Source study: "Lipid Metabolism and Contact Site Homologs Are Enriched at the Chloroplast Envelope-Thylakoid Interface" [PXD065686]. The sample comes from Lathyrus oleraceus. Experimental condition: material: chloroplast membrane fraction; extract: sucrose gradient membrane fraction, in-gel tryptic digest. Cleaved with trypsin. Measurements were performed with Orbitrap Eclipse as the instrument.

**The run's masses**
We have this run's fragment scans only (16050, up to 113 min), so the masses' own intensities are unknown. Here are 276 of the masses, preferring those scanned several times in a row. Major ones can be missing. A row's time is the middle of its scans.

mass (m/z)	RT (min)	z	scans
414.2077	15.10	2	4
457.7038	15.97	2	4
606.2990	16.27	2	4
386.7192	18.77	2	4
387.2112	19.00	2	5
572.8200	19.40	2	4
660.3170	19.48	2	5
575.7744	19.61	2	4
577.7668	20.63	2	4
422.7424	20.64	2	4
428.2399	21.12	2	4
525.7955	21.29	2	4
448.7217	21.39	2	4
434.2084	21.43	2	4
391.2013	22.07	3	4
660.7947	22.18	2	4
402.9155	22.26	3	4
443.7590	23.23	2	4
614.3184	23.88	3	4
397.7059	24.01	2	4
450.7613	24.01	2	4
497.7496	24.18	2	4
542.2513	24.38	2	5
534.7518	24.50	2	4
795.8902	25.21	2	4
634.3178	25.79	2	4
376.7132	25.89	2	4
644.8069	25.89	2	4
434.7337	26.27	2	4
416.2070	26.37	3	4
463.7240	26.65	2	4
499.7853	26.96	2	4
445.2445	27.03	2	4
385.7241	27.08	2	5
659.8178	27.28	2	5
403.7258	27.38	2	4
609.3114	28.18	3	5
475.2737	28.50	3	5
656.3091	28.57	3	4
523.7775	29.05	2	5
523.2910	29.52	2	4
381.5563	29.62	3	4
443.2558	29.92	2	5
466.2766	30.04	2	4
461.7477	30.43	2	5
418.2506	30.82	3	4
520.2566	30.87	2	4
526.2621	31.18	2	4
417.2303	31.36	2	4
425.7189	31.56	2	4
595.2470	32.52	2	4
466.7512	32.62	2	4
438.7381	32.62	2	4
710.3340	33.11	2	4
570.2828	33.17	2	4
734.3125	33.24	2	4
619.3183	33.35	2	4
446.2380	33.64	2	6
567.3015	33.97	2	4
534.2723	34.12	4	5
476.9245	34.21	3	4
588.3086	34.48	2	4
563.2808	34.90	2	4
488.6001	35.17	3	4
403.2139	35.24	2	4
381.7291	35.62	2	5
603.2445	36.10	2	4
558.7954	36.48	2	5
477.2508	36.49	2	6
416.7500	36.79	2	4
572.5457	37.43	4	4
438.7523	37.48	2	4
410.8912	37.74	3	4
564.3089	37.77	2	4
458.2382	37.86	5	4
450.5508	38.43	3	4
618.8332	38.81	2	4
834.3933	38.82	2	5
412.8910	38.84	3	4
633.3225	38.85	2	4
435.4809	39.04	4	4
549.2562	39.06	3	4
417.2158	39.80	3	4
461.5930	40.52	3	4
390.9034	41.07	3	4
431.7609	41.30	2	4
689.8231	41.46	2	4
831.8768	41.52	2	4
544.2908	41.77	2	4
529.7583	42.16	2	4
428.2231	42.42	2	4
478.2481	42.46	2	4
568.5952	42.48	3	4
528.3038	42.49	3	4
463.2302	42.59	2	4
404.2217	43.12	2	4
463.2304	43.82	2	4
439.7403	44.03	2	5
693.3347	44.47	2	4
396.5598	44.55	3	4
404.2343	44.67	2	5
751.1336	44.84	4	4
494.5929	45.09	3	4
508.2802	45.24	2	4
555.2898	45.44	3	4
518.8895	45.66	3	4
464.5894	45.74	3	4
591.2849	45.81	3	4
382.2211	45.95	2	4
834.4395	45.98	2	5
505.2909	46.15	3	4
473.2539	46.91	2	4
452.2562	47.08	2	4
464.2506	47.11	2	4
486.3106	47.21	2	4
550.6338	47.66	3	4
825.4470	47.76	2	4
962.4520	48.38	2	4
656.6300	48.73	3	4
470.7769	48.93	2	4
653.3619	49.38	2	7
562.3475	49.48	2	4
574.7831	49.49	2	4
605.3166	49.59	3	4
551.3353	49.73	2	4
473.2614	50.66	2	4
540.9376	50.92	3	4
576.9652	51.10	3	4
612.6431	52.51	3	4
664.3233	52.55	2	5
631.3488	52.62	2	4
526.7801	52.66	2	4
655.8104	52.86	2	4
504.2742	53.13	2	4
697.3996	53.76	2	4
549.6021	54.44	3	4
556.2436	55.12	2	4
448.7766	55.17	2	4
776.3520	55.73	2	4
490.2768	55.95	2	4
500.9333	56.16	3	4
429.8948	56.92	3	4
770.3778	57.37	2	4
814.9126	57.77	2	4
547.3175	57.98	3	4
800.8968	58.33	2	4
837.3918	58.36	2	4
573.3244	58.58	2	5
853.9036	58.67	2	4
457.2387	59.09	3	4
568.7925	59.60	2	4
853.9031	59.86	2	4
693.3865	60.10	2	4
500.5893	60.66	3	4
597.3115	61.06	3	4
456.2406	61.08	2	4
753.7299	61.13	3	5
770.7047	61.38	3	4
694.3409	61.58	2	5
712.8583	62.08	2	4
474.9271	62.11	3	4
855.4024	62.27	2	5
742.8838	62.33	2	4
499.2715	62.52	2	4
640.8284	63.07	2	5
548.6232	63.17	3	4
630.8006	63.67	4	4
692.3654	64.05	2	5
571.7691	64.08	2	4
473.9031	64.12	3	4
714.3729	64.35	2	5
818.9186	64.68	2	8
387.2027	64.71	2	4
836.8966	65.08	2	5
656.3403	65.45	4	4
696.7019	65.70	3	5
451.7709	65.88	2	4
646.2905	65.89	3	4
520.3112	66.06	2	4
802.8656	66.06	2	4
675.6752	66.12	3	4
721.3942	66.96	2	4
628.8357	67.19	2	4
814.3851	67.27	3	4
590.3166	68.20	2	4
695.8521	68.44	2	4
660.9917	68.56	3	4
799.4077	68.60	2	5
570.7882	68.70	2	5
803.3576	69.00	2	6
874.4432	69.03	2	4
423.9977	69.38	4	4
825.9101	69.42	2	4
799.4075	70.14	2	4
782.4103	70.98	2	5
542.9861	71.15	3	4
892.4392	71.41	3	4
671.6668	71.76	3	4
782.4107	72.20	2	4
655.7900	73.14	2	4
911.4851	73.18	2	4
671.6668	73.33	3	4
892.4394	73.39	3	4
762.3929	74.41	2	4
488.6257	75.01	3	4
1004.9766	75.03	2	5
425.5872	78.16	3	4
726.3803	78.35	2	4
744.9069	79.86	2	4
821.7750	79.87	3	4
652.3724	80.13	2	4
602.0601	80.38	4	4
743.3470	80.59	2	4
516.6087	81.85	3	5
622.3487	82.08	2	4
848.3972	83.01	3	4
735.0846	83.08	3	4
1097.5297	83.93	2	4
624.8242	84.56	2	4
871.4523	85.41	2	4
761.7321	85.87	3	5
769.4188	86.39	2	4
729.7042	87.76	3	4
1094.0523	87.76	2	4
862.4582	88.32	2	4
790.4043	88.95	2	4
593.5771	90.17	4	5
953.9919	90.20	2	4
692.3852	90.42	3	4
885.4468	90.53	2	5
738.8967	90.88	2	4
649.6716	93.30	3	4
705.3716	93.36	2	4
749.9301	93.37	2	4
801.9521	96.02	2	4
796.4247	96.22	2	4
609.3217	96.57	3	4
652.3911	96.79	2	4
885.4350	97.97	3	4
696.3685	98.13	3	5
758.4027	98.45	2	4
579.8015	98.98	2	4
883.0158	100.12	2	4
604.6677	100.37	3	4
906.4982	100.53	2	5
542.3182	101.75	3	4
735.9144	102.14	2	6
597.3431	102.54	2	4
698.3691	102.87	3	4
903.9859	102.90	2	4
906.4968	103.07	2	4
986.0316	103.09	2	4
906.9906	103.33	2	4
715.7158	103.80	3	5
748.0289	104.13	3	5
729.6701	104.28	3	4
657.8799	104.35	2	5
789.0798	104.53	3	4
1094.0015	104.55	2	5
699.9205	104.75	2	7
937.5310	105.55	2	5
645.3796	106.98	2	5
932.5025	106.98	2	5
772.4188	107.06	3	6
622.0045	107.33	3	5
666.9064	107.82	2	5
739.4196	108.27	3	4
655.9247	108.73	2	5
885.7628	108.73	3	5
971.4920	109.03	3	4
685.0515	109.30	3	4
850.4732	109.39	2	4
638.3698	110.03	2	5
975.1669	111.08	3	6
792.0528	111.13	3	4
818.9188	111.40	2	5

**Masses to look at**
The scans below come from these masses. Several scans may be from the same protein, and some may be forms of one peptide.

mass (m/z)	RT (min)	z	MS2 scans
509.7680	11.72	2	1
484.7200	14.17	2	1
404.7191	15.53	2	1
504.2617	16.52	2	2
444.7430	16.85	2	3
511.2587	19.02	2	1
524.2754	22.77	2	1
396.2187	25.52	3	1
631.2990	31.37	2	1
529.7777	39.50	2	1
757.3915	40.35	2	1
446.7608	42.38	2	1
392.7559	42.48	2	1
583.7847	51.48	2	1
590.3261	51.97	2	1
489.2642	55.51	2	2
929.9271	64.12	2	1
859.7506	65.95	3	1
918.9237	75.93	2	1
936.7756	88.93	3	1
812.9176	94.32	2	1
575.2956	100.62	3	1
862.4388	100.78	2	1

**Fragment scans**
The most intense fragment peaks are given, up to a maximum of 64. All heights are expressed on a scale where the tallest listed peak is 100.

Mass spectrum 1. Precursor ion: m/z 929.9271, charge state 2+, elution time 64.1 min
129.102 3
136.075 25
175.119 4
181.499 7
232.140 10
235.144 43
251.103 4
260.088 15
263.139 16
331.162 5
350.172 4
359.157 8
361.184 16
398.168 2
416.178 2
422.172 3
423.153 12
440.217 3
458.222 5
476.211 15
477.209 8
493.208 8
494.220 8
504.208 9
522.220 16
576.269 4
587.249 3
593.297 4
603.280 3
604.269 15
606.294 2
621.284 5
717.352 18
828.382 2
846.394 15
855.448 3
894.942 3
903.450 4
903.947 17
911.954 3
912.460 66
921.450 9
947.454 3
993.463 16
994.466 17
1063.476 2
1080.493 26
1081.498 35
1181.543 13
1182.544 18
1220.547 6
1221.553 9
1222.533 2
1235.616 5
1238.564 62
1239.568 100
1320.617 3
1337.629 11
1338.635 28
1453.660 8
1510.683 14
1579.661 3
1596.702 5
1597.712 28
Fragment ions:
immonium Y 136.075
y1 175.119
y2 232.140
a2 235.144
int YS 251.103
int SGD 260.088
b2 263.139
b3 350.172
int SGDV 359.157
y3 361.184
int YSGD 423.153
y4 476.211
b5-H2O 504.208
b5 522.220
a6 593.297
b6-H2O 603.280
y5 604.269
b6 621.284
y6 717.352
y7-H2O 828.382
y7 846.394
y8 993.463
y8 13C 994.466
y9-NH3 1063.476
y9 1080.493
y9 13C 1081.498
y10 1181.543
y10 13C 1182.544
y11-H2O 1220.547
y11 1238.564
y12-NH3 1320.617
y12 1337.629
y15 1596.702
Candidate peptides:
- VYSGDVGTSFELQDEGR [near certain]
Protein: Zinc protease PQQL-like (KIW84_070554, A0A9D4VG01)

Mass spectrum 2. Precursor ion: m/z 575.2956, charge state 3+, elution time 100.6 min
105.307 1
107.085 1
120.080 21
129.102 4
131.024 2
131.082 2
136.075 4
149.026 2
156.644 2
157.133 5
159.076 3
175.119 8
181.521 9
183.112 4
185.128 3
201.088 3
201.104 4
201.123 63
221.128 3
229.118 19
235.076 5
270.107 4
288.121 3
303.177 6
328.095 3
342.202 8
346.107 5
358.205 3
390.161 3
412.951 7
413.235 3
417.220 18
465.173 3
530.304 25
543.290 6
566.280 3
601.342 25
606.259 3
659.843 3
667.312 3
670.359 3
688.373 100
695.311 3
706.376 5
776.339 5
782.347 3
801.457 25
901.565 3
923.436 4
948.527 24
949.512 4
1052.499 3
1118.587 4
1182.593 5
Fragment ions:
immonium F 120.080
int SA-CO 131.082
int LA-CO 157.133
int SA 159.076
y1 175.119
int LA 185.128
int AE 201.088
a2 201.123
b2 229.118
int SM(+15.99) 235.076
int AES-H2O 270.107
int AES 288.121
y2 303.177
b3 342.202
b4 413.235
y3 417.220
y4 530.304
y5 601.342
y6-H2O 670.359
y6 688.373
y7 801.457
y8 948.527
y10-CH4SO 1118.587
y10 1182.593
Candidate peptides:
- DLLAESM(+15.99)FLSALNQR [near certain]
Protein: Zinc protease PQQL-like (KIW84_070554, A0A9D4VG01)

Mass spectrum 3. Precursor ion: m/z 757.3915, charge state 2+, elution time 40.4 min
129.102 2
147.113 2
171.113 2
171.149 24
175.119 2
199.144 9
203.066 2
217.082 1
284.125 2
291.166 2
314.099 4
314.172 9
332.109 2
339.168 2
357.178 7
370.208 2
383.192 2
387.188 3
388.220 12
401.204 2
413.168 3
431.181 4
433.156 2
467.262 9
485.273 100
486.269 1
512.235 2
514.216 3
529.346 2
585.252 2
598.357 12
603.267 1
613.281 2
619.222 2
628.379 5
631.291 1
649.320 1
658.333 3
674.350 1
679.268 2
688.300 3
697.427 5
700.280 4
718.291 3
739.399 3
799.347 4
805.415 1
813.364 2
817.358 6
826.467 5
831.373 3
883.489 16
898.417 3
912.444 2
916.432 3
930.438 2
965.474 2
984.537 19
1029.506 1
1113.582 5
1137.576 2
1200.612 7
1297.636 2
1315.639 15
Fragment ions:
y1-H2O 129.102
y1 147.113
a2 171.149
b2 199.144
int DS 203.066
int SE 217.082
y3 291.166
int DSE-H2O 314.099
b3 314.172
int DSE 332.109
int PPGS 339.168
y4-H2O 370.208
b4-H2O 383.192
int TGEV 387.188
y4 388.220
b4 401.204
int VDSE 431.181
int DSET 433.156
y5-H2O 467.262
y5 485.273
b5-H2O 512.235
y6 598.357
b6-H2O 613.281
b6 631.291
y13-H2O^2+ 649.320
y7 697.427
b8-H2O 799.347
b8 817.358
y8 826.467
y9 883.489
b9-H2O 898.417
b9 916.432
y10 984.537
b10 1029.506
y11 1113.582
y12 1200.612
y13-H2O 1297.636
y13 1315.639
Candidate peptides:
- VVDSETGEVLPPGSK [near certain]
Protein: Acyl-activating enzyme 16 (KIW84_052949, A0A9D5AI35)

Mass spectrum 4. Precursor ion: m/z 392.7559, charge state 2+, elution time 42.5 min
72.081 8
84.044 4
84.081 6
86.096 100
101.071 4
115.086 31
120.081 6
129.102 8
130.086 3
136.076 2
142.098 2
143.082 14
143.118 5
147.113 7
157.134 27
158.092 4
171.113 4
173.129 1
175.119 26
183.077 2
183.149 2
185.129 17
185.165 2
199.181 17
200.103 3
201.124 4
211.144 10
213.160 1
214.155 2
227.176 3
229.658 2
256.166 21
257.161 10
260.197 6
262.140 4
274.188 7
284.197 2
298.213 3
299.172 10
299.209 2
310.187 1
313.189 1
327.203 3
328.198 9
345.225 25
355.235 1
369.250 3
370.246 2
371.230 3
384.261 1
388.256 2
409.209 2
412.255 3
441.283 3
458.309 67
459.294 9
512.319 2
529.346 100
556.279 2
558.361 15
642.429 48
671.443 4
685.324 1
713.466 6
Fragment ions:
immonium V 72.081
immonium L/I 86.096
a2 115.086
b2 143.082
int AV-CO 143.118
int AL-CO 157.134
y1-NH3 158.092
int AV 171.113
y1 175.119
int AL 185.129
y4^2+ 229.658
b3 256.166
y2-NH3 257.161
y2 274.188
int LAV 284.197
int LAL 298.213
a4 299.209
b4 327.203
y3-NH3 328.198
y3 345.225
int ALAV 355.235
int ALAL 369.250
y4-NH3 441.283
y4 458.309
y5-NH3 512.319
y5 529.346
y6 642.429
y7 713.466
Candidate peptides:
- AALALAVR [near certain]
Protein: Zinc protease PQQL-like (KIW84_070554, A0A9D4VG01)
Another precursor seems to contribute: LLVAQIK, charge 2, m/z 392.77; its peaks: y1 147.113, b2 227.176, y2 260.197, y3 388.256, y4 459.294, y5 558.361, y6 671.443

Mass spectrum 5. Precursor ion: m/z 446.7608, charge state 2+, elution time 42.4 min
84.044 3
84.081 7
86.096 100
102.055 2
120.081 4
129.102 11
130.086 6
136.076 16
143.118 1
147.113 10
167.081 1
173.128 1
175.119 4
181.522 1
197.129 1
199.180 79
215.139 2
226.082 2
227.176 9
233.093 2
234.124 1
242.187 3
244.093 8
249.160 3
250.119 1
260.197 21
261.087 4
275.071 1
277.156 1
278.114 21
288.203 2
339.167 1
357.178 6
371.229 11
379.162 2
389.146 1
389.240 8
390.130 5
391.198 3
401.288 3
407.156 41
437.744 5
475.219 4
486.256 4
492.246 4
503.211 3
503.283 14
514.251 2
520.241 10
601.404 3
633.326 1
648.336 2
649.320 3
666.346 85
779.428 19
Fragment ions:
immonium E-H2O 84.044
immonium K-NH3 84.081
immonium L/I 86.096
immonium E 102.055
y1-H2O 129.102
y1-NH3 130.086
immonium Y 136.076
y1 147.113
a2 199.180
int NE-H2O 226.082
b2 227.176
y2-H2O 242.187
int NE 244.093
int IY-CO 249.160
int YN-CO 250.119
y2 260.197
int IY 277.156
int YN 278.114
int NEL-H2O 339.167
int NEL 357.178
y3-H2O 371.229
int YNE-H2O 389.146
y3 389.240
int IYN 391.198
int YNE 407.156
y4-NH3 486.256
y4 503.283
int IYNE 520.241
b5 633.326
y5-H2O 648.336
y5-NH3 649.320
y5 666.346
y6 779.428
Candidate peptides:
- LIYNELK [near certain]
Protein: Acyl-activating enzyme 16 (KIW84_052949, A0A9D5AI35)

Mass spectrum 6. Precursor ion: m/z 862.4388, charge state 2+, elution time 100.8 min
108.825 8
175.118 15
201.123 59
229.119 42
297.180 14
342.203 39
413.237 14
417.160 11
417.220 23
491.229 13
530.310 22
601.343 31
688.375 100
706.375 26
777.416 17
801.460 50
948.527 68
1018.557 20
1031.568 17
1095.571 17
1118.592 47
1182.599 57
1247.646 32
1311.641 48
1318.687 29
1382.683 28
The same neutral mass as scan 2, at another charge and at about the same time. Shared peaks include that scan's y1, y3, y4, y5, y6, y7, y8 and y10.
Fragment ions:
y1 175.118
a2 201.123
b2 229.119
b3 342.203
b4 413.237
y3 417.220
y4 530.310
y5 601.343
y6 688.375
y7 801.460
y8 948.527
y9-CH4SO 1031.568
y9 1095.571
y10-CH4SO 1118.592
y10 1182.599
y11-CH4SO 1247.646
y11 1311.641
y12-CH4SO 1318.687
y12 1382.683
Candidate peptides:
- DLLAESM(+15.99)FLSALNQR [near certain]
Protein: Zinc protease PQQL-like (KIW84_070554, A0A9D4VG01)

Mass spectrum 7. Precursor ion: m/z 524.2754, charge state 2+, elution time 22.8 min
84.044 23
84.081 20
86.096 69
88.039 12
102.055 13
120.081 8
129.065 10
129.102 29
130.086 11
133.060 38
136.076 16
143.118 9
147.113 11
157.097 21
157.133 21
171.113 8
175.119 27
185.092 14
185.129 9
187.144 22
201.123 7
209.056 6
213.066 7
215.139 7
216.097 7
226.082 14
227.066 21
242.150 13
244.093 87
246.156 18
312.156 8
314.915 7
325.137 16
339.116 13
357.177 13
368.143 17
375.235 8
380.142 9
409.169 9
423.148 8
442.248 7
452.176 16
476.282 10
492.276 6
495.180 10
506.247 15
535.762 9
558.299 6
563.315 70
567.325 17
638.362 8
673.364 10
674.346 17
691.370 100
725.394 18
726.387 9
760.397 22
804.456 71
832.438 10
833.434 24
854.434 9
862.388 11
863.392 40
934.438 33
Fragment ions:
immonium Q-NH3 84.044
immonium L/I 86.096
a1 88.039
y1 175.119
int SL 201.123
a2 216.097
b2-H2O 226.082
b2-NH3 227.066
int QI 242.150
b2 244.093
b3 357.177
y3 375.235
y4 476.282
y5 563.315
y6-H2O 673.364
y6-NH3 674.346
y6 691.370
y7 804.456
Candidate peptides:
- DQIQSTSLR [near certain]
Protein: Zinc protease PQQL-like (KIW84_070554, A0A9D4VG01)

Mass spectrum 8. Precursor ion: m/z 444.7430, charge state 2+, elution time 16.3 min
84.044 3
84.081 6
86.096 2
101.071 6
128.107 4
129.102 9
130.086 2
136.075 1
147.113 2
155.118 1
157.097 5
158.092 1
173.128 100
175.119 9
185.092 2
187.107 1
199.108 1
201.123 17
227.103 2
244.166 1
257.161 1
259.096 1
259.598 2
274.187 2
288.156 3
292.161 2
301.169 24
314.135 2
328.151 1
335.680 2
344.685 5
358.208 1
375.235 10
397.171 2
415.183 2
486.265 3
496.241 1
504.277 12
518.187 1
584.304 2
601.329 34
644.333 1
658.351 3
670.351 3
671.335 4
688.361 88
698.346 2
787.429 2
Fragment ions:
immonium E-H2O 84.044
int SP-CO 157.097
y1-NH3 158.092
a2 173.128
y1 175.119
int SP 185.092
int VS 187.107
int PE-CO 199.108
b2 201.123
int PE 227.103
y2-NH3 257.161
y2 274.187
b3 288.156
y5-H2O^2+ 292.161
y5^2+ 301.169
int SPE 314.135
int PET 328.151
y6-H2O^2+ 335.680
y6^2+ 344.685
y3-NH3 358.208
y3 375.235
int SPET 415.183
y4-H2O 486.265
b5-H2O 496.241
y4 504.277
y5-NH3 584.304
y5 601.329
y6-H2O 670.351
y6-NH3 671.335
y6 688.361
y7 787.429
Candidate peptides:
- TVSPETVR [near certain]
Protein: Zinc protease PQQL-like (KIW84_070554, A0A9D4VG01)

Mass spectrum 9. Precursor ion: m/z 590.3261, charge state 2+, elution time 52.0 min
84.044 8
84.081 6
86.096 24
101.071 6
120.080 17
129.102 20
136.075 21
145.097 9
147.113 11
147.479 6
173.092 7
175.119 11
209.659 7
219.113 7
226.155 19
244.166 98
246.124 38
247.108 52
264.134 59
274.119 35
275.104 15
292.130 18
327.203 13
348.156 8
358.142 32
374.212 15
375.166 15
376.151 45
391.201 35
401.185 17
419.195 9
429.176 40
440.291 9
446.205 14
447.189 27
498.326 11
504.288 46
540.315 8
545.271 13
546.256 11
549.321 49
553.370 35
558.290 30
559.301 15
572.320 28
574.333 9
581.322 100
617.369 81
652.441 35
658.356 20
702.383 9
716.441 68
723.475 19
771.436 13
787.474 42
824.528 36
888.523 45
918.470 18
Fragment ions:
immonium Q-NH3 84.044
immonium K-NH3 84.081
immonium L/I 86.096
a1 101.071
y1-H2O 129.102
immonium Y 136.075
int TA-CO 145.097
y1 147.113
int TA 173.092
y2-H2O 226.155
y2 244.166
a2 264.134
b2-H2O 274.119
b2-NH3 275.104
b2 292.130
y3-CH4SO 327.203
int ILM(+15.99) 374.212
b3-H2O 375.166
b3-NH3 376.151
y3 391.201
y4-CH4SO 440.291
b4-H2O 446.205
b4-NH3 447.189
y4 504.288
b5-H2O 545.271
b5-NH3 546.256
y5-CH4SO 553.370
precursor-H2O^2+ 581.322
y5 617.369
y6-CH4SO 652.441
b6-H2O 658.356
y6 716.441
y7-CH4SO 723.475
b7-H2O 771.436
y7 787.474
y8-CH4SO 824.528
y8 888.523
b8-H2O 918.470
Candidate peptides:
- QYTAVILM(+15.99)PK [near certain]
Protein: Zinc protease PQQL-like (KIW84_070554, A0A9D4VG01)

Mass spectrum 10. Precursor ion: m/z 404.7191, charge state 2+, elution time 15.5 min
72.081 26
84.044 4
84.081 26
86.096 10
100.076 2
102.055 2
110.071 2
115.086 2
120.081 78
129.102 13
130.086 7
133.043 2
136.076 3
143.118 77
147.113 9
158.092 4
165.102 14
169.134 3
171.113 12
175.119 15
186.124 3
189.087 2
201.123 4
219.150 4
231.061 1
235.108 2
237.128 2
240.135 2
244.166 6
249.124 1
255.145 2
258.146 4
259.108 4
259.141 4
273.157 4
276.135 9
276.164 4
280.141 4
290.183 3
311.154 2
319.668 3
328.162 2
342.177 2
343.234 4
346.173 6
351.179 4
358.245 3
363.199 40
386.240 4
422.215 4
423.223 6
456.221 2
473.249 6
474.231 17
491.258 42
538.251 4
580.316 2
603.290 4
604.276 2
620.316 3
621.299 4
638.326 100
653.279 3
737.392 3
Fragment ions:
immonium V 72.081
immonium Q-NH3 84.044
immonium F 120.081
a2 143.118
y1-NH3 158.092
b2 171.113
y1 175.119
int ST 189.087
y4-H2O^2+ 237.128
y2-NH3 259.141
int FQ 276.135
y2 276.164
a3 290.183
y5-NH3^2+ 311.154
y5^2+ 319.668
y3-NH3 346.173
y3 363.199
y4-H2O 473.249
y4-NH3 474.231
y4 491.258
y5-H2O 620.316
y5-NH3 621.299
y5 638.326
y6 737.392
Candidate peptides:
- AVFQSTR [near certain]
Protein: Zinc protease PQQL-like (KIW84_070554, A0A9D4VG01)
Another precursor seems to contribute: KGSISSNDFEK, charge 3, m/z 404.53; its peaks: y1 147.113, b2 186.124, b3 273.157, b4 386.240, y3 423.223, y4 538.251

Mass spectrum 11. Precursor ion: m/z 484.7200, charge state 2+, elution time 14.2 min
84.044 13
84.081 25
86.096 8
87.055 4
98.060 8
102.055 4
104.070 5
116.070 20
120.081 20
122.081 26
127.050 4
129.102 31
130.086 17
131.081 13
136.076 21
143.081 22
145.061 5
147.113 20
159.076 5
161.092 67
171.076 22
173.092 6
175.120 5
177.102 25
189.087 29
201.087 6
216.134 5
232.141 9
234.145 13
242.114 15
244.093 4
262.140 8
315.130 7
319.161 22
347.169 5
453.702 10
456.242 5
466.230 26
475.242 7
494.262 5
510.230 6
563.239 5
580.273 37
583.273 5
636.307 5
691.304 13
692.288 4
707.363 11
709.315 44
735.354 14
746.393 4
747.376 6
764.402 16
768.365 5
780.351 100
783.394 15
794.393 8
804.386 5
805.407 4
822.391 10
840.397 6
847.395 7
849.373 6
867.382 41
Fragment ions:
immonium E-H2O 84.044
immonium K-NH3 84.081
immonium N 87.055
immonium E 102.055
immonium F 120.081
y1-H2O 129.102
y1-NH3 130.086
int SA-CO 131.081
y1 147.113
int SA 159.076
a2 161.092
b2-H2O 171.076
int AE-CO 173.092
b2 189.087
int AE 201.087
b3-H2O 242.114
int EN 244.093
y2 262.140
int AEN 315.130
y3 319.161
y4 466.230
y5 580.273
y6-H2O 691.304
y6-NH3 692.288
y6 709.315
y7 780.351
y8-H2O 849.373
y8 867.382
Candidate peptides:
- TSAENFGDK [near certain]
Protein: Acyl-activating enzyme 16 (KIW84_052949, A0A9D5AI35)

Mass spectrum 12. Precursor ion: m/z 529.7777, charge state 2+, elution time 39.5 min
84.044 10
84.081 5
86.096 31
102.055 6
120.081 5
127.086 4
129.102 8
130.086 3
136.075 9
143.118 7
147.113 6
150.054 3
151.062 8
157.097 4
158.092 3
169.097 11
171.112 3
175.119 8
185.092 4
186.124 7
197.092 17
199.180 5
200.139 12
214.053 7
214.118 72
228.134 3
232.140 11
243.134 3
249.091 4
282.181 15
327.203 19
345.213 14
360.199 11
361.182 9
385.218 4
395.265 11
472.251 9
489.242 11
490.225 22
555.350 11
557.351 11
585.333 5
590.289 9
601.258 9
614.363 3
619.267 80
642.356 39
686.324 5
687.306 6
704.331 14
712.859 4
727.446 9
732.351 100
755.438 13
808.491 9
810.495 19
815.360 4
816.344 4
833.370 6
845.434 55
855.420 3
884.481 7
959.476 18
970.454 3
Fragment ions:
immonium E-H2O 84.044
immonium L/I 86.096
immonium E 102.055
y1-NH3 158.092
y1 175.119
a2 186.124
b2-NH3 197.092
int NI-CO 200.139
b2 214.118
int NI 228.134
y2 232.140
int LE 243.134
b3 327.203
y3 361.182
y4 490.225
y5-H2O 601.258
y5 619.267
y6 732.351
y7 845.434
y8 959.476
Candidate peptides:
- VNILEEEGR [near certain]
Protein: Zinc protease PQQL-like (KIW84_070554, A0A9D4VG01)
Another precursor seems to contribute: RLDSIGLENTEANR, charge 3, m/z 529.94; its peaks: y3 360.199, b3 385.218, b4 472.251, y4 489.242, b5 585.333, y5 590.289, b6 642.356, y6 704.331, b7 755.438, y7 833.370, b8 884.481

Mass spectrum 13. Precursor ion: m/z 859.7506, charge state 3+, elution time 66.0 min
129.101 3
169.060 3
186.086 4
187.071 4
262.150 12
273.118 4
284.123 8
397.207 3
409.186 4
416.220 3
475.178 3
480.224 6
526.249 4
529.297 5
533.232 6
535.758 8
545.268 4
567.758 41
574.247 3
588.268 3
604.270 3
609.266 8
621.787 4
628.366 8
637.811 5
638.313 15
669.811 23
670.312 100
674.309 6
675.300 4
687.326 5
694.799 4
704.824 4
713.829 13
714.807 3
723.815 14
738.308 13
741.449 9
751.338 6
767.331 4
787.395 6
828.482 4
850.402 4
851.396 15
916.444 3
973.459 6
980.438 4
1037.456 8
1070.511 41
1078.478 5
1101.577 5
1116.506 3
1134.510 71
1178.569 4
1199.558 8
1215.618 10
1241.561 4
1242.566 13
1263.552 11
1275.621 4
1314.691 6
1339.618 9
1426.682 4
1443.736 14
Fragment ions:
int EPG 284.123
int PGEL 397.207
y3 409.186
y4 480.224
int PGELE 526.249
b5 529.297
y10-CH4SO^2+ 535.758
y5-CH4SO 545.268
y10^2+ 567.758
y5 609.266
b6 628.366
y6-CH4SO 674.309
y6 738.308
b7 741.449
y7-CH4SO 787.395
b8 828.482
y7 851.396
y9-CH4SO 973.459
y8 980.438
y9 1037.456
y10-CH4SO 1070.511
b11 1101.577
y10-H2O 1116.506
y10 1134.510
y11-CH4SO 1199.558
b12 1215.618
y11 1263.552
b13 1314.691
b14 1443.736
Candidate peptides:
- AKDTIVLSSGENVEPGELEEASM(+15.99)R [near certain]
Protein: Acyl-activating enzyme 16 (KIW84_052949, A0A9D5AI35)

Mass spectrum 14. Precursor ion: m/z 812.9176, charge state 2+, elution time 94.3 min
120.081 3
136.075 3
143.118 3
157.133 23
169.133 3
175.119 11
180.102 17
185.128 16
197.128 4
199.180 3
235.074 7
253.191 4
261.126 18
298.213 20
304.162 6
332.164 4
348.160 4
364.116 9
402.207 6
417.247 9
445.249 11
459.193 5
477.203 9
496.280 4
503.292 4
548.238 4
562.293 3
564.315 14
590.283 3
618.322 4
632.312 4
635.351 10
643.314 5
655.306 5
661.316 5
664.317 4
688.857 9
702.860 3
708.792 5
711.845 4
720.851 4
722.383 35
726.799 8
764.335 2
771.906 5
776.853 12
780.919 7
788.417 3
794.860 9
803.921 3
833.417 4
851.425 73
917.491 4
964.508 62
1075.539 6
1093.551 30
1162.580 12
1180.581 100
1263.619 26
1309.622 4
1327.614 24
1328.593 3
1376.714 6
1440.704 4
Fragment ions:
immonium F 120.081
a2 157.133
y1 175.119
b2 185.128
int M(+15.99)S 235.074
int LM(+15.99) 261.126
b3 298.213
y2 304.162
int LM(+15.99)S 348.160
int M(+15.99)SE 364.116
y3 417.247
b4 445.249
int LM(+15.99)SE 477.203
y4 564.315
y5-NH3 618.322
y11-CH4SO^2+ 632.312
y5 635.351
b6-H2O 643.314
y11-H2O^2+ 655.306
b6 661.316
y11^2+ 664.317
y12-CH4SO^2+ 688.857
y12-H2O^2+ 711.845
y12^2+ 720.851
y6 722.383
precursor-CH4SO^2+ 780.919
precursor-H2O^2+ 803.921
y7-H2O 833.417
y7 851.425
y8 964.508
y9-H2O 1075.539
y9 1093.551
y10-H2O 1162.580
y10 1180.581
y11-CH4SO 1263.619
y11-H2O 1309.622
y11 1327.614
y12-CH4SO 1376.714
y12 1440.704
Candidate peptides:
- ALLM(+15.99)SEIESAFLER [near certain]
Protein: Zinc protease PQQL-like (KIW84_070554, A0A9D4VG01)

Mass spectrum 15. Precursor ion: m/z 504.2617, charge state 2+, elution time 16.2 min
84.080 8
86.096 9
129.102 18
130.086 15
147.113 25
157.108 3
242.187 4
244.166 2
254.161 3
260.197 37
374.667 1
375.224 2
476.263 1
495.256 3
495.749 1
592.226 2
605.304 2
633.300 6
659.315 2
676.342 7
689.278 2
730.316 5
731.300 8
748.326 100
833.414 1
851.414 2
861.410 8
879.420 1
Fragment ions:
immonium K-NH3 84.080
immonium L/I 86.096
y1-H2O 129.102
y1-NH3 130.086
y1 147.113
y2-H2O 242.187
b2 254.161
y2 260.197
b6^2+ 374.667
y3 375.224
precursor-H2O^2+ 495.256
precursor-NH3^2+ 495.749
int PSYED 592.226
a5 605.304
b5 633.300
b6-H2O 730.316
b6-NH3 731.300
b6 748.326
a7 833.414
y7 851.414
b7 861.410
Candidate peptides:
- RPSYEDIK [near certain]
Protein: Uncharacterized protein (KIW84_062084, A0A9D5A360)

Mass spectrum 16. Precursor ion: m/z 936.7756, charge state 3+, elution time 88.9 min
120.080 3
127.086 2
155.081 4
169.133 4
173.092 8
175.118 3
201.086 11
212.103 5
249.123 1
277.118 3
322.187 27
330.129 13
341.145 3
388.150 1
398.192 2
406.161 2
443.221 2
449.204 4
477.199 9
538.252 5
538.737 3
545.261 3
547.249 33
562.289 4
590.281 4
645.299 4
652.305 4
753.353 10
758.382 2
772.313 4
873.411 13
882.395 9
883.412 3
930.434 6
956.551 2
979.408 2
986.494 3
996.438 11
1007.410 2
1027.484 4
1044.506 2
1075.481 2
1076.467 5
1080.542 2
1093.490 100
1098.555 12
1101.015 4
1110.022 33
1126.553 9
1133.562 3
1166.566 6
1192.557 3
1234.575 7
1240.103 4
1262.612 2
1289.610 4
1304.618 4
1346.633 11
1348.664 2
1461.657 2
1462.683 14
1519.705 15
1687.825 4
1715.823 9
Fragment ions:
immonium F 120.080
int GP-CO 127.086
int GP 155.081
a2 173.092
y1 175.118
b2 201.086
int PN 212.103
int EF-CO 249.123
int EF 277.118
y2 322.187
b3 330.129
int PNE 341.145
int EEF-H2O 388.150
int EEF 406.161
a4 449.204
b4 477.199
y9-NH3^2+ 538.737
y9^2+ 547.249
a5 562.289
b5 590.281
int PERFD 645.299
y5 652.305
y6 753.353
int PERFDL 758.382
y7 882.395
y8-NH3 979.408
y8 996.438
y9-H2O 1075.481
y9-NH3 1076.467
y9 1093.490
y19-H2O^2+ 1101.015
y19^2+ 1110.022
y20^2+ 1166.566
y10 1192.557
b10 1234.575
y21^2+ 1240.103
y11 1289.610
y22^2+ 1304.618
y12 1346.633
y13 1461.657
b12 1462.683
b13 1519.705
a15 1687.825
b15 1715.823
Candidate peptides:
- AEEFLPERFDLDGPVPNETNTDFR [near certain]
Protein: Uncharacterized protein (KIW84_062084, A0A9D5A360)

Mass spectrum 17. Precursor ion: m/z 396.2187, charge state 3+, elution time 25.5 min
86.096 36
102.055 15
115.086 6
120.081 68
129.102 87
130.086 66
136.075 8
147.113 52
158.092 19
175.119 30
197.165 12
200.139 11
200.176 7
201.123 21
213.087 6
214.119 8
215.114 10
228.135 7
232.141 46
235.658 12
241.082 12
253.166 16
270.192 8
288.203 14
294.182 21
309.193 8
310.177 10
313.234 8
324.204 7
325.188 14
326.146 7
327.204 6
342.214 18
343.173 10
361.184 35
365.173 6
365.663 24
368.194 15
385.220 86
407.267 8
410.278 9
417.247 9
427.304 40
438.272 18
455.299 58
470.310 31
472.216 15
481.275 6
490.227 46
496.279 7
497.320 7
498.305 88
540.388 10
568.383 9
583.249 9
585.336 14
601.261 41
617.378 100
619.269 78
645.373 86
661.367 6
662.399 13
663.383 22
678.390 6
Against scan 12, the neutral mass is about 128.09 Da heavier. Recurring here: scan 12's y1, y2, y3, y4 and y5. Moved by the same mass: that scan's b2 to 342.214 (b3 here), b3 to 455.299 (b4 here).
Fragment ions:
immonium L/I 86.096
immonium E 102.055
y1-NH3 158.092
y1 175.119
a2 200.176
y2-NH3 215.114
y2 232.141
b3-H2O 324.204
b3-NH3 325.188
int VNI 327.204
b3 342.214
y3-H2O 343.173
y3 361.184
a4 427.304
b4-NH3 438.272
b4 455.299
y4-H2O 472.216
y4 490.227
a5 540.388
b5 568.383
y5-H2O 601.261
y5 619.269
Candidate peptides:
- KVNILEEEGR [near certain]
Protein: Zinc protease PQQL-like (KIW84_070554, A0A9D4VG01)

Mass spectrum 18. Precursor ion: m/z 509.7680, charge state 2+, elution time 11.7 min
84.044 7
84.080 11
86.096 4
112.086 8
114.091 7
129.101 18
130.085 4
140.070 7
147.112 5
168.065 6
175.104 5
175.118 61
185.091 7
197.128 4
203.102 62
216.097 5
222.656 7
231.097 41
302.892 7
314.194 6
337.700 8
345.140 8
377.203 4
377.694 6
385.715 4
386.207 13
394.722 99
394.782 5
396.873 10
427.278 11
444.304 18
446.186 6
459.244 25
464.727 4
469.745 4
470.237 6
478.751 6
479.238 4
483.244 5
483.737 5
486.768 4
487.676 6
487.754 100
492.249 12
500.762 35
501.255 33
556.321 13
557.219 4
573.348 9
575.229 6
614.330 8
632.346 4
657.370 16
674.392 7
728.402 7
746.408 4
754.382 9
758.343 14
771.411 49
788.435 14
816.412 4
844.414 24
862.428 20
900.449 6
Fragment ions:
immonium E-H2O 84.044
immonium L/I 86.096
immonium R-NH3 112.086
y1 175.118
a2 203.102
int NT 216.097
b2 231.097
y2-NH3 314.194
y5^2+ 337.700
b3 345.140
y6-H2O^2+ 385.715
y6-NH3^2+ 386.207
y6^2+ 394.722
y3-NH3 427.278
y3 444.304
b4 446.186
y7^2+ 459.244
precursor-H2O^2+ 500.762
precursor-NH3^2+ 501.255
y4-NH3 556.321
b5-H2O 557.219
y4 573.348
b5 575.229
y5-NH3 657.370
y5 674.392
y6-NH3 771.411
y6 788.435
b7 844.414
y7-NH3 900.449
Candidate peptides:
- TENTEIRR [near certain]
Protein: Acyl-activating enzyme 16 (KIW84_052949, A0A9D5AI35)

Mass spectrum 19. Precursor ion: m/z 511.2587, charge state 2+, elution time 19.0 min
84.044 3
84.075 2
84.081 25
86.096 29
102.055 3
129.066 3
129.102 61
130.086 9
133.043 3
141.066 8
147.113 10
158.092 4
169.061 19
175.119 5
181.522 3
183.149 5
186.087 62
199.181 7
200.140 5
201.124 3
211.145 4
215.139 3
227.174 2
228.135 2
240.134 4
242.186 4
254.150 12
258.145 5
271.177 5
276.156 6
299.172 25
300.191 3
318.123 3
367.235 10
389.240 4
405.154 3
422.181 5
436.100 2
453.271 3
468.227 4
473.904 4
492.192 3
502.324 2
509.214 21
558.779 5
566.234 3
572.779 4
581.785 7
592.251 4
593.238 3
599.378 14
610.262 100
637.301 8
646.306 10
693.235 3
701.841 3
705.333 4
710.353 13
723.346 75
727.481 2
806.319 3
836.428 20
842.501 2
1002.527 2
Fragment ions:
immonium L/I 86.096
immonium C(cam) 133.043
a2 158.092
b2-NH3 169.061
y1 175.119
b2 186.087
int II-CO 199.181
int NI-CO 200.140
int IT 215.139
int II 227.174
int NI 228.135
a3 271.177
b3 299.172
y2-NH3 318.123
y3-NH3 405.154
y3 422.181
y4-NH3 492.192
y4 509.214
y5-H2O 592.251
y5-NH3 593.238
y5 610.262
y6-H2O 705.333
y6 723.346
y7 836.428
Candidate peptides:
- ANIITSSC(+57.02)R [near certain]
Protein: Zinc protease PQQL-like (KIW84_070554, A0A9D4VG01)
Another precursor seems to contribute: LKEC(+57.02)C(+57.02)DKPLLEK, charge 3, m/z 511.60; its peaks: y1 147.113, b2 242.186, y2 276.156, y3 389.240, y4 502.324, y5 599.378, b6 806.319, y7 842.501, y8 1002.527

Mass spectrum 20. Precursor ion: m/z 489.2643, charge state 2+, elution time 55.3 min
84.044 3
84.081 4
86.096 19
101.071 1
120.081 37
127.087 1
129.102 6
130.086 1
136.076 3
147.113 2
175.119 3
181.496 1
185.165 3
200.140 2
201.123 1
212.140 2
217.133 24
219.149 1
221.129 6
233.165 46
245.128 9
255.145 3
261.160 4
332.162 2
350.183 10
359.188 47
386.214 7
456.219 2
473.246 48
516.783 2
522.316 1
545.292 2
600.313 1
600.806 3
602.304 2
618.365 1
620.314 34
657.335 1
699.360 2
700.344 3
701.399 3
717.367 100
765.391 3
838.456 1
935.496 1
Fragment ions:
immonium L/I 86.096
immonium F 120.081
y1 175.119
int PF-CO 217.133
a2 233.165
int PF 245.128
y2-NH3 255.145
b2 261.160
int PFS 332.162
y7-H2O^2+ 350.183
y7^2+ 359.188
y4 386.214
y5-NH3 456.219
y5 473.246
y6-H2O 602.304
y6 620.314
y7-H2O 699.360
y7-NH3 700.344
y7 717.367
Candidate peptides:
- FIPFSGGPR [near certain]
Protein: Uncharacterized protein (KIW84_062084, A0A9D5A360)

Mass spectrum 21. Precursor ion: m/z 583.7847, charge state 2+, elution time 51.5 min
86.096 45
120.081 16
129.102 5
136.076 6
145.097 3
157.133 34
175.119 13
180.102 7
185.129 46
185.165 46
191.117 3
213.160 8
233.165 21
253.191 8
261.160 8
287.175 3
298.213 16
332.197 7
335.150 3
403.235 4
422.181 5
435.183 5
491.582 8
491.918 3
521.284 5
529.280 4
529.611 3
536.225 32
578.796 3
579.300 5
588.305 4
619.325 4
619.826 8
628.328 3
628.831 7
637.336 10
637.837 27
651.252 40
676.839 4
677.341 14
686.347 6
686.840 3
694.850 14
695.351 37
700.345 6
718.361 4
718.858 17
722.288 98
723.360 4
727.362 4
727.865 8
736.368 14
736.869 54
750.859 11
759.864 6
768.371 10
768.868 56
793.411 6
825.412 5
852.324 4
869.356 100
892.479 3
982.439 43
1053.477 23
Fragment ions:
immonium L/I 86.096
immonium F 120.081
a2 157.133
y1 175.119
b2 185.129
int LF-CO 233.165
int LF 261.160
b3 298.213
int ALF 332.197
y2 335.150
int ALFA 403.235
y3 422.181
y7^2+ 435.183
y4 536.225
y5 651.252
y6 722.288
y7-NH3 852.324
y7 869.356
y8 982.439
y9 1053.477
Candidate peptides:
- IALFADNSC(+57.02)R [toss-up]
- LALFADNSC(+57.02)R [toss-up]
I/L variants: identical fragment masses.
Protein: Acyl-activating enzyme 16 (KIW84_052949, A0A9D5AI35)

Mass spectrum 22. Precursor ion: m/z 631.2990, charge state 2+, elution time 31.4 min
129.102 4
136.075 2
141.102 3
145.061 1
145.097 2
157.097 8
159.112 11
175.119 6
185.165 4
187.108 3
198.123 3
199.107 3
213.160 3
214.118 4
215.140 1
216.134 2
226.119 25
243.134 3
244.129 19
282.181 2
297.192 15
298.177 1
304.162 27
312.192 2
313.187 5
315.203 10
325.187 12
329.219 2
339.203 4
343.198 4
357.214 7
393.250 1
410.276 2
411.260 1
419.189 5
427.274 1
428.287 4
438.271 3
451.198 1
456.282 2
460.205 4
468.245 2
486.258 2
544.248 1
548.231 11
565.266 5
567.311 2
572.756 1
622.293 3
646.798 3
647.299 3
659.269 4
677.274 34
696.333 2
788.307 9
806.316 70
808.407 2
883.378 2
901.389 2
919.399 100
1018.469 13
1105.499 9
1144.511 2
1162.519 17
Fragment ions:
a2 129.102
int GS 145.061
b2 157.097
int SV-CO 159.112
y1 175.119
int VL-CO 185.165
int SV 187.108
int VL 213.160
int LE-CO 215.140
a3 216.134
b3-H2O 226.119
int LE 243.134
b3 244.129
y2 304.162
a4 315.203
b4-H2O 325.187
b4 343.198
int GSVL 357.214
y3 419.189
a5 428.287
b5-H2O 438.271
y7-H2O^2+ 451.198
b5 456.282
y7^2+ 460.205
y9-H2O^2+ 544.248
y4 548.231
b6-H2O 567.311
y10-H2O^2+ 572.756
precursor-H2O^2+ 622.293
y5-H2O 659.269
y5 677.274
y6-H2O 788.307
y6 806.316
y7-H2O 901.389
y7 919.399
y8 1018.469
y9 1105.499
y10-H2O 1144.511
y10 1162.519
Candidate peptides:
- VGSVLEEEDER [near certain]
Protein: Zinc protease PQQL-like (KIW84_070554, A0A9D4VG01)

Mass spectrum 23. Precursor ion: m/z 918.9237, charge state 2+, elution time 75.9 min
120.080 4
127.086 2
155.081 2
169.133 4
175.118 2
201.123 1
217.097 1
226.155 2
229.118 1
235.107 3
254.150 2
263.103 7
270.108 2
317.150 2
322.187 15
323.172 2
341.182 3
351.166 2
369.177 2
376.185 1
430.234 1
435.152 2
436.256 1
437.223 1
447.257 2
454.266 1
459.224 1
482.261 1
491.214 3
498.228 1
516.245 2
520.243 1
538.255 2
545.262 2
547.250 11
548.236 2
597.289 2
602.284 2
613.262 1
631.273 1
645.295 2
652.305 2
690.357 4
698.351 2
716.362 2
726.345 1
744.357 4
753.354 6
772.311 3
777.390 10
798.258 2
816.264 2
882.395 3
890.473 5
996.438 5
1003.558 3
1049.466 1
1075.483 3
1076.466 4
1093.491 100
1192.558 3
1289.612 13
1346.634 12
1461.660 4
Relative to scan 16, this peptide measures about 971.47 Da lighter. Shared peaks include that scan's y7, y8, y9, y9^2+, y10, y11, y12 and y13. Shifted by that mass: scan 16's b10 to 263.103 (b2 here), b12 to 491.214 (b4 here), b13 to 548.236 (b5 here), b15 to 744.357 (b7 here).
Fragment ions:
immonium F 120.080
int GP-CO 127.086
int GP 155.081
y1 175.118
int DL-CO 201.123
int DL 229.118
a2 235.107
int GPV 254.150
b2 263.103
int DGP 270.108
y2 322.187
int DGPV 369.177
b3 376.185
b4 491.214
a5 520.243
y9^2+ 547.250
b5 548.236
y5 652.305
a7 716.362
b7-H2O 726.345
b7 744.357
y6 753.354
y7 882.395
y8 996.438
y9-H2O 1075.483
y9-NH3 1076.466
y9 1093.491
y10 1192.558
y11 1289.612
y12 1346.634
y13 1461.660
Candidate peptides:
- FDLDGPVPNETNTDFR [near certain]
Protein: Uncharacterized protein (KIW84_062084, A0A9D5A360)

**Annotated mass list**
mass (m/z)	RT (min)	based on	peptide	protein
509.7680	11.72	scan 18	TENTEIRR	Acyl-activating enzyme 16 (A0A9D5AI35)
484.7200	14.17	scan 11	TSAENFGDK	Acyl-activating enzyme 16 (A0A9D5AI35)
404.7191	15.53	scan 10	AVFQSTR	Zinc protease PQQL-like (A0A9D4VG01)
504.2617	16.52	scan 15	RPSYEDIK	Uncharacterized protein (A0A9D5A360)
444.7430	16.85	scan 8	TVSPETVR	Zinc protease PQQL-like (A0A9D4VG01)
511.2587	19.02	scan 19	ANIITSSC(+57.02)R	Zinc protease PQQL-like (A0A9D4VG01)
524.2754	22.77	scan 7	DQIQSTSLR	Zinc protease PQQL-like (A0A9D4VG01)
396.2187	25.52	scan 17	KVNILEEEGR	Zinc protease PQQL-like (A0A9D4VG01)
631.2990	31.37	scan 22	VGSVLEEEDER	Zinc protease PQQL-like (A0A9D4VG01)
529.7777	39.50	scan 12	VNILEEEGR	Zinc protease PQQL-like (A0A9D4VG01)
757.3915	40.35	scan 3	VVDSETGEVLPPGSK	Acyl-activating enzyme 16 (A0A9D5AI35)
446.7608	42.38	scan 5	LIYNELK	Acyl-activating enzyme 16 (A0A9D5AI35)
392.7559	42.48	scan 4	AALALAVR	Zinc protease PQQL-like (A0A9D4VG01)
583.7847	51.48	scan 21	IALFADNSC(+57.02)R (I or L uncertain)	Acyl-activating enzyme 16 (A0A9D5AI35)
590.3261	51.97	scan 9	QYTAVILM(+15.99)PK	Zinc protease PQQL-like (A0A9D4VG01)
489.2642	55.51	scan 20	FIPFSGGPR	Uncharacterized protein (A0A9D5A360)
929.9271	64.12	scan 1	VYSGDVGTSFELQDEGR	Zinc protease PQQL-like (A0A9D4VG01)
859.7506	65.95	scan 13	AKDTIVLSSGENVEPGELEEASM(+15.99)R	Acyl-activating enzyme 16 (A0A9D5AI35)
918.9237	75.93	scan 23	FDLDGPVPNETNTDFR	Uncharacterized protein (A0A9D5A360)
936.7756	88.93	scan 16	AEEFLPERFDLDGPVPNETNTDFR	Uncharacterized protein (A0A9D5A360)
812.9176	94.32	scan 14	ALLM(+15.99)SEIESAFLER	Zinc protease PQQL-like (A0A9D4VG01)
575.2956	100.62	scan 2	DLLAESM(+15.99)FLSALNQR	Zinc protease PQQL-like (A0A9D4VG01)
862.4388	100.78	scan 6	DLLAESM(+15.99)FLSALNQR	Zinc protease PQQL-like (A0A9D4VG01)

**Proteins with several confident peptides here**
- Scans 1, 2, 4, 6, 7, 8, 9, 10, 12, 14, 17, 19 and 22: 12 peptides of Zinc protease PQQL-like (KIW84_070554, A0A9D4VG01). These scans cover residues 61-79, 209-216, 307-321, 349-357, 390-412, 482-491, 909-925, 952-961 and 970-976 of its 1019 residues.
- Scans 3, 5, 11, 13, 18 and 21: 6 peptides of Acyl-activating enzyme 16 (KIW84_052949, A0A9D5AI35). These scans cover residues 50-57, 84-92, 133-142, 510-524, 585-608 and 661-667 of its 738 residues.
- Scans 15, 16, 20 and 23: 4 peptides of Uncharacterized protein (KIW84_062084, A0A9D5A360). These scans cover residues 116-123 and 184-216 of its 272 residues.